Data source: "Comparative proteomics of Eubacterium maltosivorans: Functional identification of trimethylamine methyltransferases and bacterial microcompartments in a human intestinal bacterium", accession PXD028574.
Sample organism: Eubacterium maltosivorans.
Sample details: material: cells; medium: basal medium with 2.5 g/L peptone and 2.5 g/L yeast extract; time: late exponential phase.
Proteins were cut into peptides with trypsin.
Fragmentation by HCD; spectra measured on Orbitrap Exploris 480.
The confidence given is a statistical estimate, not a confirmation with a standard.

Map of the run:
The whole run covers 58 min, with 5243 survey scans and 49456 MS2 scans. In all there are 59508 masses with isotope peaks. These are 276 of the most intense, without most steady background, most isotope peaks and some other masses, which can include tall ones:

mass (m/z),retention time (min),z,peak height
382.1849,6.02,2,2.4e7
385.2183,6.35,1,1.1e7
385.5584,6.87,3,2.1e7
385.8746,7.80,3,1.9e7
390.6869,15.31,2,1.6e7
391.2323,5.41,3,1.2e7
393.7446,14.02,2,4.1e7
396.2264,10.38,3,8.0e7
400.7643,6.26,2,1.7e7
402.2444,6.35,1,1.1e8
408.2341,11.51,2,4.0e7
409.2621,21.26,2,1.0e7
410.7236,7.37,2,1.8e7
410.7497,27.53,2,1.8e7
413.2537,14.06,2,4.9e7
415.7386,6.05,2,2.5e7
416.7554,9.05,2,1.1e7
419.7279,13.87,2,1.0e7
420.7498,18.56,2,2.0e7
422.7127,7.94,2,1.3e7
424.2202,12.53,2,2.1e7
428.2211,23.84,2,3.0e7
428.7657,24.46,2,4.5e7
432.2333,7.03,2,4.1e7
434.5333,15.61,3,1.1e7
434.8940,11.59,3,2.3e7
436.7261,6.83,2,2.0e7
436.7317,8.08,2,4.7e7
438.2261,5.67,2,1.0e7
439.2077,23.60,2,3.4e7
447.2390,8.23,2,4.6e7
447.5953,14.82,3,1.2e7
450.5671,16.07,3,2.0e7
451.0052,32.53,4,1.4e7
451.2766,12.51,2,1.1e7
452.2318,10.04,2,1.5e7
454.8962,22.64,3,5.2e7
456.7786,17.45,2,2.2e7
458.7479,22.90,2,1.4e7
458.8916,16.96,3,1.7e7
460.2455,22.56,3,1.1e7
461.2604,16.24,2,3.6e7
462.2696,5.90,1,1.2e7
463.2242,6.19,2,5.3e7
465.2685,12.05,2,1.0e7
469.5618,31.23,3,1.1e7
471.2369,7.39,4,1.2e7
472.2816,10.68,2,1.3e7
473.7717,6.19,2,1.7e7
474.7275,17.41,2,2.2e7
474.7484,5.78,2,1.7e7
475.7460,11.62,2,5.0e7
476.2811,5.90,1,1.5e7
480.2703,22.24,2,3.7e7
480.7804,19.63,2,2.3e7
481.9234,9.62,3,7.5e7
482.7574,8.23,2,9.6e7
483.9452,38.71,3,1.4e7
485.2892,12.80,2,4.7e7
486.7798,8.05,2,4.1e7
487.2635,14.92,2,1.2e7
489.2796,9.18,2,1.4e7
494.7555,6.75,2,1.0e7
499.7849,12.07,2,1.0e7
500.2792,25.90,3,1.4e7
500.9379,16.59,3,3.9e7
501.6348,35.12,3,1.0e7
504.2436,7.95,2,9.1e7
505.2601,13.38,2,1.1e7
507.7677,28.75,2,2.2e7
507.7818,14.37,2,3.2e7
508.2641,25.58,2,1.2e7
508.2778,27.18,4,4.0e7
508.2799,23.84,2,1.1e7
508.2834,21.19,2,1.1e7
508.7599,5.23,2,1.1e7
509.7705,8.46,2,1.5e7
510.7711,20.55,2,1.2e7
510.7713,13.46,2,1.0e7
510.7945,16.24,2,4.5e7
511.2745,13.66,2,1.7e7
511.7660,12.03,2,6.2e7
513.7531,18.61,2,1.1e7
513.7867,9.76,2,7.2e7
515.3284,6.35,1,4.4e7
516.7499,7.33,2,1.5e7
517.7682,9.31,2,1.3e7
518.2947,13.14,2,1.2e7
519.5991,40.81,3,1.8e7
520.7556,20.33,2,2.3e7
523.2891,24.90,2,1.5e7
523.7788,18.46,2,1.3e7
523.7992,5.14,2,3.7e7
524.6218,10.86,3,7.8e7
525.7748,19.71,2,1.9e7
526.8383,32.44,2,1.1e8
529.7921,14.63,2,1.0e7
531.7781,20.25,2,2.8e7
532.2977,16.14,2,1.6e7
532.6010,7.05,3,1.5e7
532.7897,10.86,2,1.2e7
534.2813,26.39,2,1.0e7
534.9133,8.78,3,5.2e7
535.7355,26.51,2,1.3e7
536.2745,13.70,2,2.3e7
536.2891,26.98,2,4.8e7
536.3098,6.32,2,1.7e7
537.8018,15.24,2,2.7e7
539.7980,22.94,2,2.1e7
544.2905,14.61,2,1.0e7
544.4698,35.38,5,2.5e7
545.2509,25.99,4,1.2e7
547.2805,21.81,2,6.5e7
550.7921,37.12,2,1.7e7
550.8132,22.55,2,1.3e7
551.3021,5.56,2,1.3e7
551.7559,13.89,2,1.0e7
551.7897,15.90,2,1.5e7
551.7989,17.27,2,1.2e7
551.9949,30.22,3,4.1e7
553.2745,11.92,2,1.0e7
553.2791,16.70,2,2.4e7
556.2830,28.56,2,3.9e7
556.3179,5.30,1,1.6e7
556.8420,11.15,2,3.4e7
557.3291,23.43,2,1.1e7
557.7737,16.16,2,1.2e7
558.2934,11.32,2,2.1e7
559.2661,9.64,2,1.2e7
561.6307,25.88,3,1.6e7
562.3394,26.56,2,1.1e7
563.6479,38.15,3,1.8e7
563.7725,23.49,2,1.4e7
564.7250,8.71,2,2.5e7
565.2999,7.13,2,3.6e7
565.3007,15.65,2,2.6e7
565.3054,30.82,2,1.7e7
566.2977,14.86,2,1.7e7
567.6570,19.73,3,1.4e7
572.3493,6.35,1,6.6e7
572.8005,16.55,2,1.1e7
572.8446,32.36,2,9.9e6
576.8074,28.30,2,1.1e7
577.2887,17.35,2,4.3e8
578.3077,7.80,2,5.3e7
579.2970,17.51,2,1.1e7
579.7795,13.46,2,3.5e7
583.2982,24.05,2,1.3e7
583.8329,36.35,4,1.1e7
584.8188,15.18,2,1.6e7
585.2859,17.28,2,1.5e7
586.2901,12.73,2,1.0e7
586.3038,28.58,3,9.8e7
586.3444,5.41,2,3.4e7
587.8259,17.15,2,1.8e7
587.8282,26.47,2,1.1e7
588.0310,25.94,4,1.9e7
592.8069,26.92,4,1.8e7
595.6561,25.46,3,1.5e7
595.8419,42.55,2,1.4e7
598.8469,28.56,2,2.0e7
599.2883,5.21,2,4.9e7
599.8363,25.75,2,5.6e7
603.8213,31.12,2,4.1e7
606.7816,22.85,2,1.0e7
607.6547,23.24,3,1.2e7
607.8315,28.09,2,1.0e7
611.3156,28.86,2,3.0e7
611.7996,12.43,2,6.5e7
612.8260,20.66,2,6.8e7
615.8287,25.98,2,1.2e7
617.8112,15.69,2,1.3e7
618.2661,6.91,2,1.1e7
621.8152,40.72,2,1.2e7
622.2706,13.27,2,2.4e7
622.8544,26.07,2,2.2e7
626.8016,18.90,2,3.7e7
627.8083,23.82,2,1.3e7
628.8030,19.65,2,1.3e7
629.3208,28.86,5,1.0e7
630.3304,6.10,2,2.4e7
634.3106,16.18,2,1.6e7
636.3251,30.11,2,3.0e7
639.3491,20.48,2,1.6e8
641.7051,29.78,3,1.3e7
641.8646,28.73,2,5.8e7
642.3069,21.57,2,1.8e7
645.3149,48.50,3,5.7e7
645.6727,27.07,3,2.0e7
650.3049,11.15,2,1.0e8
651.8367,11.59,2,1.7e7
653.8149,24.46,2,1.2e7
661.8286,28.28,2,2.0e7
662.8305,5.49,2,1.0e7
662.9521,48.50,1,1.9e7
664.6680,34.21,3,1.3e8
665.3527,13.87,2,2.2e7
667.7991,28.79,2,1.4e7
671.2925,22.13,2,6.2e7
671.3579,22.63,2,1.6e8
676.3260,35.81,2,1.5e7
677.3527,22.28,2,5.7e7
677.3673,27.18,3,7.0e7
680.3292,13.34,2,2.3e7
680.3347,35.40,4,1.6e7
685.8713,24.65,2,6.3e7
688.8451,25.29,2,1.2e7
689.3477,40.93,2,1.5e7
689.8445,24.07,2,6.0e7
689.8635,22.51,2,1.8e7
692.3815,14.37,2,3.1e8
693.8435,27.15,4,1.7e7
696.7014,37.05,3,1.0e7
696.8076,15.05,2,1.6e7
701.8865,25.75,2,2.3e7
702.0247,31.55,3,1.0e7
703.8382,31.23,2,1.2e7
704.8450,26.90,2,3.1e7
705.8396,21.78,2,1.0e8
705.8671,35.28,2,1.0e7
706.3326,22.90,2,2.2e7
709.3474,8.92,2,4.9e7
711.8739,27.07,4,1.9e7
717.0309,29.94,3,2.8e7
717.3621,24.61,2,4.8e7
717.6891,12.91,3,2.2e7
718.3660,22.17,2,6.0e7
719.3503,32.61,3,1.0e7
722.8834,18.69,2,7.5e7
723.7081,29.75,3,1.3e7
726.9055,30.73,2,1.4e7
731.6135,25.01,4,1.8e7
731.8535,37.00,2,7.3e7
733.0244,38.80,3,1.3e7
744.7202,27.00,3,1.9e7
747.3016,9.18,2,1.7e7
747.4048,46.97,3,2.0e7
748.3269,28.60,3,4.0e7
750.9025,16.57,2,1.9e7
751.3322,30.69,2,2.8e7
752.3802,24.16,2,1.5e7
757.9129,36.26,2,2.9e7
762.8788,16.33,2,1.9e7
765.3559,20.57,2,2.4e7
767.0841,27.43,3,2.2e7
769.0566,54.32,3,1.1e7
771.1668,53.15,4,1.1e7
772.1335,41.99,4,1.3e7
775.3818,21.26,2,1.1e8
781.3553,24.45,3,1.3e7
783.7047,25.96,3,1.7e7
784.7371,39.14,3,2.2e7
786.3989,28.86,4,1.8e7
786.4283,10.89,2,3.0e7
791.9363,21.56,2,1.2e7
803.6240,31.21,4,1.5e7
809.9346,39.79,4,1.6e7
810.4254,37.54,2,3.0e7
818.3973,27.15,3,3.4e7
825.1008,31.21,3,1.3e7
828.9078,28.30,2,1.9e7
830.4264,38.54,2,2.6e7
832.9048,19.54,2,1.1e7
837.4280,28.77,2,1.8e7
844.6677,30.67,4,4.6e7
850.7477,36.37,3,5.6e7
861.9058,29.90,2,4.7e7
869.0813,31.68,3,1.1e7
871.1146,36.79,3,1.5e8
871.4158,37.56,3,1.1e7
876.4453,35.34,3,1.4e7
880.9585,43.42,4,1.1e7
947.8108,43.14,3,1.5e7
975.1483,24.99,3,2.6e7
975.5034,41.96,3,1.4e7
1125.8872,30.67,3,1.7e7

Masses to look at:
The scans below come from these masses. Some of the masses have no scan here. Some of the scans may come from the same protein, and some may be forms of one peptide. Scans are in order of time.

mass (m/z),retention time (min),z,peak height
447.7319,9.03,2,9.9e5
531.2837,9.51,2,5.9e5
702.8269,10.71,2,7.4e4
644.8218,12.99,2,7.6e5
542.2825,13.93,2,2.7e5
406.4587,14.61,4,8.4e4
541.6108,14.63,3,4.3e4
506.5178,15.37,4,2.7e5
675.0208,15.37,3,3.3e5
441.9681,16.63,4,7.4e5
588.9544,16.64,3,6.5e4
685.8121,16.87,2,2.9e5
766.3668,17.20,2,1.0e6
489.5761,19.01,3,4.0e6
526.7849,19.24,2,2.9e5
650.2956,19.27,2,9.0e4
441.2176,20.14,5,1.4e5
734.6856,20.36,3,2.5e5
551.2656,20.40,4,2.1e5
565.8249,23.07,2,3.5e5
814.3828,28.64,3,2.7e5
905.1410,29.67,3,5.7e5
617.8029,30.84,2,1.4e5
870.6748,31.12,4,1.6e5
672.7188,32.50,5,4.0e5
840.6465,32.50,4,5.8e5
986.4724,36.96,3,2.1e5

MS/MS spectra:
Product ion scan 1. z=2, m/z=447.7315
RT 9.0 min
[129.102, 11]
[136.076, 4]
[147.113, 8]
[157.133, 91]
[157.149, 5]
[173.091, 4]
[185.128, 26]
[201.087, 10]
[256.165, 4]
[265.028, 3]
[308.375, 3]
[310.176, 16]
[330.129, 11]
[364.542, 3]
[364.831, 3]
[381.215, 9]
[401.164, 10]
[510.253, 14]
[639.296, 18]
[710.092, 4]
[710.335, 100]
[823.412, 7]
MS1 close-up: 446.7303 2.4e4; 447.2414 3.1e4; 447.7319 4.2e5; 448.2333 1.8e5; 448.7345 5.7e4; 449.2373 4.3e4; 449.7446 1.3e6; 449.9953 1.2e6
Match: ALAEEAYK
Assignment confidence: confident, 99%
Peaks accounted for:
147.113  y1
310.176  y2
381.215  y3
510.253  y4
639.296  y5
710.335  y6
823.412  y7
185.128  b2
256.165  b3
129.102  y1-H2O
157.133  a2
173.091  int(AE-CO)
201.087  int(AE)
330.129  int(AEE)
401.164  int(AEEA)
136.076  Imm-Y

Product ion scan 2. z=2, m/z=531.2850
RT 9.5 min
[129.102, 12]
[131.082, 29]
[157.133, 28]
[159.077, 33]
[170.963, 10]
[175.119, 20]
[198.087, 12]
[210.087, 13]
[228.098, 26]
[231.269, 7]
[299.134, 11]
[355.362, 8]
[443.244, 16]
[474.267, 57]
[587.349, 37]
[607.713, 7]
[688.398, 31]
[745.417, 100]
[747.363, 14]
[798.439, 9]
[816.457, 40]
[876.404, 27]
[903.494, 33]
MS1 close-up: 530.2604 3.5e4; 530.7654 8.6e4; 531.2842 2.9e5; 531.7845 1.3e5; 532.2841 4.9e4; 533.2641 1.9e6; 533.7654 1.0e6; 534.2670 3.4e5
Match: ASSAGTLAVER
Assignment confidence: confident, 99%
Peaks accounted for:
175.119  y1
474.267  y4
587.349  y5
688.398  y6
745.417  y7
816.457  y8
903.494  y9
159.077  b2
798.439  y8-H2O
443.244  y9-H2O^2
228.098  b3-H2O
299.134  b4-H2O
131.082  a2

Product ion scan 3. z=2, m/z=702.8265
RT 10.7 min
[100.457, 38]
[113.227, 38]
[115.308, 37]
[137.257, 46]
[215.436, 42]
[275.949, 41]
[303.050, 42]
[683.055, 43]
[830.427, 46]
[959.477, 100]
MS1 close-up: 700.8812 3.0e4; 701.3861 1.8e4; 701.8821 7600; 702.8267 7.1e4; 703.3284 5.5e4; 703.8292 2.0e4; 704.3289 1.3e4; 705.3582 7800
Match: SDGSVETLDQPEK
Assignment confidence: tentative, 60%
Also possible: something else, tentative, 40%
Peaks accounted for:
830.427  y7
959.477  y8

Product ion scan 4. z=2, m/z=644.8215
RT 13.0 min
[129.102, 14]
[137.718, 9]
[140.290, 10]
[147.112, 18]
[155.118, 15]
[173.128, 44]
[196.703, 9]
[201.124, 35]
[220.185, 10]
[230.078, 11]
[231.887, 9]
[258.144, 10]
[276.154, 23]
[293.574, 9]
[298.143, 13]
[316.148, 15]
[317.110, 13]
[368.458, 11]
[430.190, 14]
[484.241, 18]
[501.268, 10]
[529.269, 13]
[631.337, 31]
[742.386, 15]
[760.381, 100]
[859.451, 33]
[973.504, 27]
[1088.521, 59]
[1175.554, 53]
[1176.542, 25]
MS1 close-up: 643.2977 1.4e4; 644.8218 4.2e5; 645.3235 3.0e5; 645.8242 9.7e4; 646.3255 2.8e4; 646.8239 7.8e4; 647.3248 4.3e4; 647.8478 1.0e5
Match: LSDNVENQIEK
Assignment confidence: confident, 99%
Peaks accounted for:
147.112  y1
276.154  y2
631.337  y5
760.381  y6
859.451  y7
973.504  y8
1088.521  y9
1175.554  y10
201.124  b2
316.148  b3
430.190  b4
529.269  b5
129.102  y1-H2O
258.144  y2-H2O
742.386  y6-H2O
298.143  b3-H2O
173.128  a2
501.268  a5
230.078  int(DN)
317.110  int(SDN)

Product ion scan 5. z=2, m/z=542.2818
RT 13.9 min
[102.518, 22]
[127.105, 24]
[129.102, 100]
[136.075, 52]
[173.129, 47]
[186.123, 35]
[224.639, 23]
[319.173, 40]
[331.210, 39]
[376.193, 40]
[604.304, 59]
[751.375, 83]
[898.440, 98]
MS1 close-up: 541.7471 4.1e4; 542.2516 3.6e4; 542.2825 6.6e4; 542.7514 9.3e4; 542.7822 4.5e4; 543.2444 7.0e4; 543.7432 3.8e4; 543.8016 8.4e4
Match: GKFFGTDGVR
Assignment confidence: fairly confident, 90%
Peaks accounted for:
331.210  y3
604.304  y6
751.375  y7
376.193  y7^2
898.440  y8
186.123  b2

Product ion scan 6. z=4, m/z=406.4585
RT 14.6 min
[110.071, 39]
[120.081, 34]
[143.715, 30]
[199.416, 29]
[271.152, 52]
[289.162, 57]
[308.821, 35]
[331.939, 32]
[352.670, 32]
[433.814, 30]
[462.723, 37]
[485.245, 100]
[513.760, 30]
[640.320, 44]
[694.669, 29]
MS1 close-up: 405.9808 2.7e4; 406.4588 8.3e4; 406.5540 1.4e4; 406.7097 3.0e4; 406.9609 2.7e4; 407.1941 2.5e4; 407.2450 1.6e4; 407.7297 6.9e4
Match: RNVDITHFVHDNR
Assignment confidence: fairly confident, 90%
Peaks accounted for:
289.162  y2
640.320  y5
462.723  y7^2
308.821  y7^3
271.152  b2
485.245  b4
110.071  Imm-H
120.081  Imm-F

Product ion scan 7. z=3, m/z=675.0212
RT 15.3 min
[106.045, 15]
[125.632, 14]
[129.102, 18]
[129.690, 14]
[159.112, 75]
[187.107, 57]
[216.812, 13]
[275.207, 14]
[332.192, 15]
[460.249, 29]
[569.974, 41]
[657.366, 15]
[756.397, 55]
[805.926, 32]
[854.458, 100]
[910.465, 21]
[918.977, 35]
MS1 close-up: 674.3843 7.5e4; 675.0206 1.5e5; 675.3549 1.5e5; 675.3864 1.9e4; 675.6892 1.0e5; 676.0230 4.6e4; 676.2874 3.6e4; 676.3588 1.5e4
Match: SVEPVYIRPSYAEEQKK
Assignment confidence: fairly confident, 90%
Peaks accounted for:
275.207  y2
756.397  y12^2
805.926  y13^2
854.458  y14^2
569.974  y14^3
918.977  y15^2
187.107  b2
129.102  y1-H2O
910.465  y15-NH3^2
159.112  a2

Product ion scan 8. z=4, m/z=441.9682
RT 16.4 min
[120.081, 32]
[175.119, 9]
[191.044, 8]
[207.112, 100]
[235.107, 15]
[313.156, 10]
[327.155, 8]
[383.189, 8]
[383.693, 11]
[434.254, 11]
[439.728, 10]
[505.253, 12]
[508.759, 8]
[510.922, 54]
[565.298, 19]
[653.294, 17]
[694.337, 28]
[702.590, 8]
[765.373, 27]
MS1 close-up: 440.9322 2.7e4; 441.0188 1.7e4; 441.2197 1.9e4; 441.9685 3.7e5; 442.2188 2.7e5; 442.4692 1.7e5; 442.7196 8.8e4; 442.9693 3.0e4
Match: SFSGNKEHLAEMMKR
Assignment confidence: confident, 99%
Peaks accounted for:
175.119  y1
434.254  y3
565.298  y4
694.337  y5
765.373  y6
383.189  y6^2
439.728  y7^2
510.922  y13^3
235.107  b2
207.112  a2
120.081  Imm-F

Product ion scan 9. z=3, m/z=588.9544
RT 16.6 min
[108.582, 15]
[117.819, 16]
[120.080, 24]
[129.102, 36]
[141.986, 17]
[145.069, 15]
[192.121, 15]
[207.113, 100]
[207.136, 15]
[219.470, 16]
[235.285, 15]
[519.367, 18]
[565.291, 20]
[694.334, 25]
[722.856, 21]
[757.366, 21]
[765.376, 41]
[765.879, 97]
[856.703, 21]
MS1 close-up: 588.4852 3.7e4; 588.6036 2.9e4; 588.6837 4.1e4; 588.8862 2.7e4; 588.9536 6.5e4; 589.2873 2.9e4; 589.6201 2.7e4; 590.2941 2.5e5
The same neutral mass as scan 8, at another charge and at about the same time. Recurring here: scan 8's y4, y5 and y6.
Match: SFSGNKEHLAEMMKR
Assignment confidence: fairly confident, 90%
Peaks accounted for:
565.291  y4
694.334  y5
765.376  y6
765.879  y13^2
757.366  y13-NH3^2
207.113  a2
120.080  Imm-F

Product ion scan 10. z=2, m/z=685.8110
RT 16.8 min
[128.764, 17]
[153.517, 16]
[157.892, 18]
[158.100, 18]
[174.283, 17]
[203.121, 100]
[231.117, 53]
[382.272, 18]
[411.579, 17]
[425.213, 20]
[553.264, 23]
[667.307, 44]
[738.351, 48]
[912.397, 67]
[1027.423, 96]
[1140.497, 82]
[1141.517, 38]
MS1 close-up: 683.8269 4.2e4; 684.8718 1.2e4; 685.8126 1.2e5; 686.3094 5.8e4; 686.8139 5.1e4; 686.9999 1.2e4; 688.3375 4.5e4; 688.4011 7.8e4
Match: MVLDC(+71.04)ANGASYR
Assignment confidence: fairly confident, 90%
Peaks accounted for:
425.213  y3
553.264  y5
667.307  y6
738.351  y7
912.397  y8
1027.423  y9
1140.497  y10
231.117  b2
203.121  a2

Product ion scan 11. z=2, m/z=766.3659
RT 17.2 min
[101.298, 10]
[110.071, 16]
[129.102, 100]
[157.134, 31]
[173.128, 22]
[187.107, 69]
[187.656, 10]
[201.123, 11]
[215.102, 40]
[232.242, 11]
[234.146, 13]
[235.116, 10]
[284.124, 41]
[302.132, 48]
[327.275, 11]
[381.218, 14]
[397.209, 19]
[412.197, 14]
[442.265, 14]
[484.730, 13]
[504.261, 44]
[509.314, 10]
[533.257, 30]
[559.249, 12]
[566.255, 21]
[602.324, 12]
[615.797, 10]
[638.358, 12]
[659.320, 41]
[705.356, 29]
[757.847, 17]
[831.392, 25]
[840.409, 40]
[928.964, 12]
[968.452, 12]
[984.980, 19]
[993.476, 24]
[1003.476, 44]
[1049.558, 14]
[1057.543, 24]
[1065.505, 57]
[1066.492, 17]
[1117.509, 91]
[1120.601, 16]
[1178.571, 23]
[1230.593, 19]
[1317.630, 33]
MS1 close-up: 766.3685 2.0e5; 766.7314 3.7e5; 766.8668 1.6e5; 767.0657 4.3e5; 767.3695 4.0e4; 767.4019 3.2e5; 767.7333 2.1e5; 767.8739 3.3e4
Match: DVSINYSDEKFSK
Assignment confidence: confident, 99%
Peaks accounted for:
234.146  y2
381.218  y3
509.314  y4
638.358  y5
840.409  y7
1003.476  y8
1117.509  y9
1230.593  y10
615.797  y10^2
1317.630  y11
659.320  y11^2
215.102  b2
302.132  b3
129.102  y1-H2O
412.197  y7-NH3^2
284.124  b3-H2O
397.209  b4-H2O
187.107  a2
757.847  parent-NH3^2
173.128  int(SI-CO)
201.123  int(SI)
Further peaks fit a co-eluting peptide: AIKELDEAHILPHGGDQVNNK (3+, m/z 766.73): b4 442.265, y5 602.324, y8 831.392, y9 968.452, y10 1065.505, b10 1120.601

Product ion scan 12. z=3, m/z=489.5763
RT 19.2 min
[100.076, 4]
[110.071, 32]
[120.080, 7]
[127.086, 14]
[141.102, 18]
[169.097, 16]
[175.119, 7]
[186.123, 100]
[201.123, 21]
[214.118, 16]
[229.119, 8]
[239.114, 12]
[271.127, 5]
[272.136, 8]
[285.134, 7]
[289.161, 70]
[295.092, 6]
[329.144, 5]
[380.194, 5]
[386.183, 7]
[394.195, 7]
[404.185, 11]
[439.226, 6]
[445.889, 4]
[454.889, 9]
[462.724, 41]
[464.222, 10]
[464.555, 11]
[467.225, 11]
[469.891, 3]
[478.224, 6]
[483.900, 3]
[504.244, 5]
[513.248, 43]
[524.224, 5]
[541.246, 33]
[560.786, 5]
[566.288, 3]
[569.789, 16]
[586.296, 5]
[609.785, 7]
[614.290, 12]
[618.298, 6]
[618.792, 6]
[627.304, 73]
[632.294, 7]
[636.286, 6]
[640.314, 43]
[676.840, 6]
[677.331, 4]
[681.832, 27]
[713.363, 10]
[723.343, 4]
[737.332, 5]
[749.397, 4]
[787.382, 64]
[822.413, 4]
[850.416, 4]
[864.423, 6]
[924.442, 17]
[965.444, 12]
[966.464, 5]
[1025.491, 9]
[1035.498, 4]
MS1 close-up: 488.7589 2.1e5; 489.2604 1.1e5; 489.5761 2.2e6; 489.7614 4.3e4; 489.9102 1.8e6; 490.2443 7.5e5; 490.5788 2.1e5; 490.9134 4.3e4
Relative to scan 6, this peptide measures about 156.10 Da lighter. Recurring here: scan 6's y2, y5 and y7^2. Moved by the same mass: that scan's b4 to 329.144 (b3 here).
Match: NVDITHFVHDNR
Assignment confidence: confident, 99%
Peaks accounted for:
175.119  y1
289.161  y2
404.185  y3
541.246  y4
271.127  y4^2
640.314  y5
787.382  y6
394.195  y6^2
924.442  y7
462.724  y7^2
1025.491  y8
513.248  y8^2
569.789  y9^2
380.194  y9^3
627.304  y10^2
676.840  y11^2
214.118  b2
329.144  b3
272.136  y2-NH3
524.224  y4-NH3
504.244  y8-H2O^2
560.786  y9-H2O^2
618.298  y10-H2O^2
618.792  y10-NH3^2
186.123  a2
483.900  parent-NH3^3
201.123  int(DI-CO)
229.119  int(DI)
239.114  int(TH)
285.134  int(HF)
386.183  int(THF)
467.225  int(DITH)
110.071  Imm-H
120.080  Imm-F

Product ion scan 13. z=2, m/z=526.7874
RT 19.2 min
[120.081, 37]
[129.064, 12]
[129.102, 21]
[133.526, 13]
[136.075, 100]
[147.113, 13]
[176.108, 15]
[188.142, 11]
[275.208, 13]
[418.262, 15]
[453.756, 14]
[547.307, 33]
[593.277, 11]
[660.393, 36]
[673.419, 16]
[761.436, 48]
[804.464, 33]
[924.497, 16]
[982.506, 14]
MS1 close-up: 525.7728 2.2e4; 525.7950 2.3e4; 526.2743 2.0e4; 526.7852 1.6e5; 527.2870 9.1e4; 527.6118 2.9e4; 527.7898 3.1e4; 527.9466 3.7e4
Match: AGYTLEGTLK
Assignment confidence: fairly confident, 90%
Peaks accounted for:
147.113  y1
418.262  y4
547.307  y5
660.393  y6
761.436  y7
924.497  y8
129.064  b2
129.102  y1-H2O
453.756  y8-H2O^2
136.075  Imm-Y

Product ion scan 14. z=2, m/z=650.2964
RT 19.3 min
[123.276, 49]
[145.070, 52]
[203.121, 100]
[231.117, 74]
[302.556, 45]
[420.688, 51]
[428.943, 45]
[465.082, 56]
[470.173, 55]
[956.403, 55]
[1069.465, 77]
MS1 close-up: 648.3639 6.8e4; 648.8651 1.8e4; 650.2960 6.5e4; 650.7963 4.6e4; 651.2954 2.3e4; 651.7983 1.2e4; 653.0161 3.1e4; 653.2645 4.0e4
Against scan 10, this peptide measures about 71.03 Da lighter. The peaks in common include scan 10's b2. Shifted by that mass: that scan's y9 to 956.403, y10 to 1069.465.
Match: MVLDCANGASYR
Assignment confidence: tentative, 60%
Also possible: something else, tentative, 40%
Peaks accounted for:
956.403  y9
1069.465  y10
231.117  b2
203.121  a2

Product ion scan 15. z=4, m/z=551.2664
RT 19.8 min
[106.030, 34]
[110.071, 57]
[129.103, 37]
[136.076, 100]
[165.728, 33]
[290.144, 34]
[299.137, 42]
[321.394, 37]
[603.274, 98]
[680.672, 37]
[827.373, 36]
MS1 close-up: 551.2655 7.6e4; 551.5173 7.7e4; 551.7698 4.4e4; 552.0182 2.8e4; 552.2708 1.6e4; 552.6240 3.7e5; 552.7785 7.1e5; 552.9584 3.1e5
Match: YYKEHVDILDVSHPTDDR
Assignment confidence: tentative, 60%
Also possible: something else, tentative, 40%
Peaks accounted for:
290.144  y2
603.274  y5
827.373  y7
299.137  a2
110.071  Imm-H
136.076  Imm-Y

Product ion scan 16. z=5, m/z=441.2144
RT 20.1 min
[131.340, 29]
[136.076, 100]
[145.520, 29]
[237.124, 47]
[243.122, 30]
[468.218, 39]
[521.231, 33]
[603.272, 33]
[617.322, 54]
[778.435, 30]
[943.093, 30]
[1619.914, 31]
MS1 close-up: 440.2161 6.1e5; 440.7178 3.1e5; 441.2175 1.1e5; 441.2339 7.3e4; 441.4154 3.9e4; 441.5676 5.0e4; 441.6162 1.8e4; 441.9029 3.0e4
Match: YYKEHVDILDVSHPTDDR
Assignment confidence: tentative, 60%
Also possible: something else, tentative, 40%
Peaks accounted for:
603.272  y5
521.231  y9^2
468.218  b7^2
136.076  Imm-Y

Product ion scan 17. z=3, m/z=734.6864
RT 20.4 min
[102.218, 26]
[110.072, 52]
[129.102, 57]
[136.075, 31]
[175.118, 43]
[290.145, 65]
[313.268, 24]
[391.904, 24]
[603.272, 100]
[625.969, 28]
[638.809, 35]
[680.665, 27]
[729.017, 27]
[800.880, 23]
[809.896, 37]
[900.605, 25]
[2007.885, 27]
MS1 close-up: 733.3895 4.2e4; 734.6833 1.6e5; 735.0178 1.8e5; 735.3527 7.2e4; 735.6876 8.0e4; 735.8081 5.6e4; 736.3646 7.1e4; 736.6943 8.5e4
Match: YYKEHVDILDVSHPTDDR
Assignment confidence: fairly confident, 90%
Peaks accounted for:
175.118  y1
290.145  y2
603.272  y5
809.896  y14^2
638.809  b10^2
800.880  y14-H2O^2
729.017  parent-NH3^3
110.072  Imm-H
136.075  Imm-Y

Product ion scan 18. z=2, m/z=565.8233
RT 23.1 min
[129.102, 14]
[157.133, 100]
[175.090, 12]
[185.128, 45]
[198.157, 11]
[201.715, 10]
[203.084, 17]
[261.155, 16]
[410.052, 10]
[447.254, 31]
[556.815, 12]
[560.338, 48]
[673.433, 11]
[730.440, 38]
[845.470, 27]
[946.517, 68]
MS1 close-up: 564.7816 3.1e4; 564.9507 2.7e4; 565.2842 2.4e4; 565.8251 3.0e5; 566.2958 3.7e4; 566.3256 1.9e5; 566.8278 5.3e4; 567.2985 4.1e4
Match: ALTDGIISVGGK
Assignment confidence: confident, 99%
Peaks accounted for:
261.155  y3
447.254  y5
560.338  y6
730.440  y8
845.470  y9
946.517  y10
185.128  b2
129.102  y1-H2O
157.133  a2
556.815  parent-H2O^2

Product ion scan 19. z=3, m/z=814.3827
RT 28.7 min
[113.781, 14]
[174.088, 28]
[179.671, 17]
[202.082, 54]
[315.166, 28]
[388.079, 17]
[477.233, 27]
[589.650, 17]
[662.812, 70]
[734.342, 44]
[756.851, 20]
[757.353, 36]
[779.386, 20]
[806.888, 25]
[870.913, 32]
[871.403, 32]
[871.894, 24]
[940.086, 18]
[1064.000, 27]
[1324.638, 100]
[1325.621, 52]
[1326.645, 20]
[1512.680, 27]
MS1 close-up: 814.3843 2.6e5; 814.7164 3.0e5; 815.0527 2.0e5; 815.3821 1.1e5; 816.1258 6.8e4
Match: NSLGTDIEVGMPENHIWAGGSEK
Assignment confidence: fairly confident, 90%
Peaks accounted for:
477.233  y5
734.342  y7
1324.638  y12
662.812  y12^2
1512.680  y14
756.851  y14^2
870.913  y16^2
1064.000  y20^2
202.082  b2
315.166  b3
1325.621  b13-H2O
174.088  a2
757.353  y14^2 M+1

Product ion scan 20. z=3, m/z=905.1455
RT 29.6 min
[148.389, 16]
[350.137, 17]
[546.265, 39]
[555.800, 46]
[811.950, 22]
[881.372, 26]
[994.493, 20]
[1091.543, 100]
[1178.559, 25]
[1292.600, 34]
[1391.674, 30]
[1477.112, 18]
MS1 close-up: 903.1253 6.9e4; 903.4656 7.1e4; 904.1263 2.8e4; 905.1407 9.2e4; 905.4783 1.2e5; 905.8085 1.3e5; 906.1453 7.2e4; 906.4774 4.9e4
Match: IGVNIQKDQNLVVNSPIEC(+71.04)NAFAR
Assignment confidence: doubtful, 35%
Also possible: something else, leaning, 65%
Peaks accounted for:
994.493  y8
1091.543  y9
546.265  y9^2
1178.559  y10
1292.600  y11
1391.674  y12
555.800  b10^2
811.950  b15^2

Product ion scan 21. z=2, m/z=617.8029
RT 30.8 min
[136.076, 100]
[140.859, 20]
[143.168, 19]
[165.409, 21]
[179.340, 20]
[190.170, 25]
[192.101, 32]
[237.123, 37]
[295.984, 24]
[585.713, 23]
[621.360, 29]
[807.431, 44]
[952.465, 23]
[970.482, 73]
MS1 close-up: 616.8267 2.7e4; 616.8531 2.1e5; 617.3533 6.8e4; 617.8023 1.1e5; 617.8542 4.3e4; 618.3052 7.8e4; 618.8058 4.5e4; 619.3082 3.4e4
Match: YTYADLDVFK
Assignment confidence: fairly confident, 90%
Peaks accounted for:
621.360  y5
807.431  y7
970.482  y8
952.465  y8-H2O
237.123  a2
136.076  Imm-Y

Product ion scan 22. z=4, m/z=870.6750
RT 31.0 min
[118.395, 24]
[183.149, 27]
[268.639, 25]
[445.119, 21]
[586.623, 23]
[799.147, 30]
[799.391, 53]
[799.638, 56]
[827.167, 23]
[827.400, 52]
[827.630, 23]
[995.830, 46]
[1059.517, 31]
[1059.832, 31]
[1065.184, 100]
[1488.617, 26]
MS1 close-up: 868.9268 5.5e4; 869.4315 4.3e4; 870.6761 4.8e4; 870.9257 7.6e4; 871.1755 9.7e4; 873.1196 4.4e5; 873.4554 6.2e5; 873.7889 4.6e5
Match: unknown

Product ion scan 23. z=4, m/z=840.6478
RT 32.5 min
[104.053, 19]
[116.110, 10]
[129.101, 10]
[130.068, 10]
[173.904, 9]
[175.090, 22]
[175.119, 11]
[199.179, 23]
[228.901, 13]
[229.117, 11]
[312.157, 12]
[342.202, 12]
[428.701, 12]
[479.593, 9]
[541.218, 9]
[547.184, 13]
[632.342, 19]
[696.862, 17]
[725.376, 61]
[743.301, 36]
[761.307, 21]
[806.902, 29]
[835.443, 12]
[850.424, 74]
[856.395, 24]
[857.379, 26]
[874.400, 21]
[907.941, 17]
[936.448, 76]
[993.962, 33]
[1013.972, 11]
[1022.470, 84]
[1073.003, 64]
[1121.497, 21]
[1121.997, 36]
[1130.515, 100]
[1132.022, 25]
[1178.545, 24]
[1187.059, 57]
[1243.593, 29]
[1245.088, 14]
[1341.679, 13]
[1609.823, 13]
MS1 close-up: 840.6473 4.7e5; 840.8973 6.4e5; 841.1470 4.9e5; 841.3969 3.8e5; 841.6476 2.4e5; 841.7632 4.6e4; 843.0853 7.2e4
Match: MANDDLTIIIDTGDGDSYGEGGNHFLHAVRR
Assignment confidence: confident, 99%
Peaks accounted for:
175.119  y1
632.342  y11^2
696.862  y12^2
725.376  y13^2
806.902  y14^2
850.424  y15^2
907.941  y16^2
936.448  y17^2
993.962  y18^2
1022.470  y19^2
1073.003  y20^2
1130.515  y21^2
1187.059  y22^2
1243.593  y23^2
547.184  b5
761.307  b7
874.400  b8
1013.972  y19-NH3^2
1121.497  y21-H2O^2
1121.997  y21-NH3^2
1178.545  y22-NH3^2
1341.679  y25-H2O^2
743.301  b7-H2O
856.395  b8-H2O
857.379  b8-NH3
175.090  a2
229.117  int(DL)
342.202  int(IID)
104.053  Imm-M

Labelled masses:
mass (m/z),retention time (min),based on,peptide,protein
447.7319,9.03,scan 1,ALAEEAYK,Aminopeptidase (A0A4P9CCT0)
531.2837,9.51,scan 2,ASSAGTLAVER,tsaB
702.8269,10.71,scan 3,SDGSVETLDQPEK (uncertain),"glmM, if the peptide is right"
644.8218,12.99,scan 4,LSDNVENQIEK,glmM
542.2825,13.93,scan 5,GKFFGTDGVR,glmM
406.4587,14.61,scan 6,RNVDITHFVHDNR,2-oxoacid:ferredoxin oxidoreductase subunit beta (A0A4V1GMD7)
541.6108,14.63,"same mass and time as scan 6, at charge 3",RNVDITHFVHDNR,2-oxoacid:ferredoxin oxidoreductase subunit beta (A0A4V1GMD7)
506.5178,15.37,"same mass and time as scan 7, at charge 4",SVEPVYIRPSYAEEQKK,tsaB
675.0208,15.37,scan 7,SVEPVYIRPSYAEEQKK,tsaB
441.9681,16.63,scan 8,SFSGNKEHLAEMMKR,2-oxoacid:ferredoxin oxidoreductase subunit beta (A0A4V1GMD7)
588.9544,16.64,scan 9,SFSGNKEHLAEMMKR,2-oxoacid:ferredoxin oxidoreductase subunit beta (A0A4V1GMD7)
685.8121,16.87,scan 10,MVLDC(+71.04)ANGASYR,glmM
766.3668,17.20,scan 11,DVSINYSDEKFSK,Aminopeptidase (A0A4P9CCT0)
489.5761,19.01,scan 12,NVDITHFVHDNR,2-oxoacid:ferredoxin oxidoreductase subunit beta (A0A4V1GMD7)
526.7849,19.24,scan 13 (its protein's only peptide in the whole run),AGYTLEGTLK,N-acetyltransferase (A0A4P9C750) (rests on one peptide)
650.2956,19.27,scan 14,MVLDCANGASYR (uncertain),"glmM, if the peptide is right"
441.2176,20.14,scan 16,YYKEHVDILDVSHPTDDR (uncertain),"2-oxoacid:ferredoxin oxidoreductase subunit beta (A0A4V1GMD7), if the peptide is right"
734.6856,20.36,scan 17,YYKEHVDILDVSHPTDDR,2-oxoacid:ferredoxin oxidoreductase subunit beta (A0A4V1GMD7)
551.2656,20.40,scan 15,YYKEHVDILDVSHPTDDR (uncertain),"2-oxoacid:ferredoxin oxidoreductase subunit beta (A0A4V1GMD7), if the peptide is right"
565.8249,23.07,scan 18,ALTDGIISVGGK,glmM
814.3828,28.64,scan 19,NSLGTDIEVGMPENHIWAGGSEK,Aminopeptidase (A0A4P9CCT0)
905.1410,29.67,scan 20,IGVNIQKDQNLVVNSPIEC(+71.04)NAFAR (only a guess),"Aminopeptidase (A0A4P9CCT0), if the peptide is right"
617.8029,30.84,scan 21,YTYADLDVFK,Aminopeptidase (A0A4P9CCT0)
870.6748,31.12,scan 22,unknown,-
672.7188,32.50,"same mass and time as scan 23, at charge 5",MANDDLTIIIDTGDGDSYGEGGNHFLHAVRR,2-oxoacid:ferredoxin oxidoreductase subunit beta (A0A4V1GMD7)
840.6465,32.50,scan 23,MANDDLTIIIDTGDGDSYGEGGNHFLHAVRR,2-oxoacid:ferredoxin oxidoreductase subunit beta (A0A4V1GMD7)
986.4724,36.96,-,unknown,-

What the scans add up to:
- Scans 1, 11, 19 and 21: 4 peptides of Aminopeptidase (CPZ25_020155, A0A4P9CCT0). These scans cover residues 40-47, 52-64, 67-76 and 212-234 of its 409 residues. Scan 20 may belong here too.
- Scans 2 and 7: 2 peptides of tRNA (Adenosine(37)-N6)-threonylcarbamoyltransferase complex dimerization subunit type 1 TsaB (tsaB, A0A4P9CBY7). These scans cover residues 193-203 and 214-230 of its 230 residues.
- Scans 4, 5, 10 and 18: 4 peptides of Phosphoglucosamine mutase (glmM, A0A4P9C6U3). These scans cover residues 2-11, 59-70, 119-129 and 172-183 of its 444 residues. Scans 3 and 14 may belong here too.
- Scans 6, 8, 9, 12, 17 and 23: 5 peptides of 2-oxoacid:ferredoxin oxidoreductase subunit beta (CPZ25_016875, A0A4V1GMD7). These scans cover residues 75-117, 165-179 and 206-223 of its 281 residues. Scans 15 and 16 may belong here too.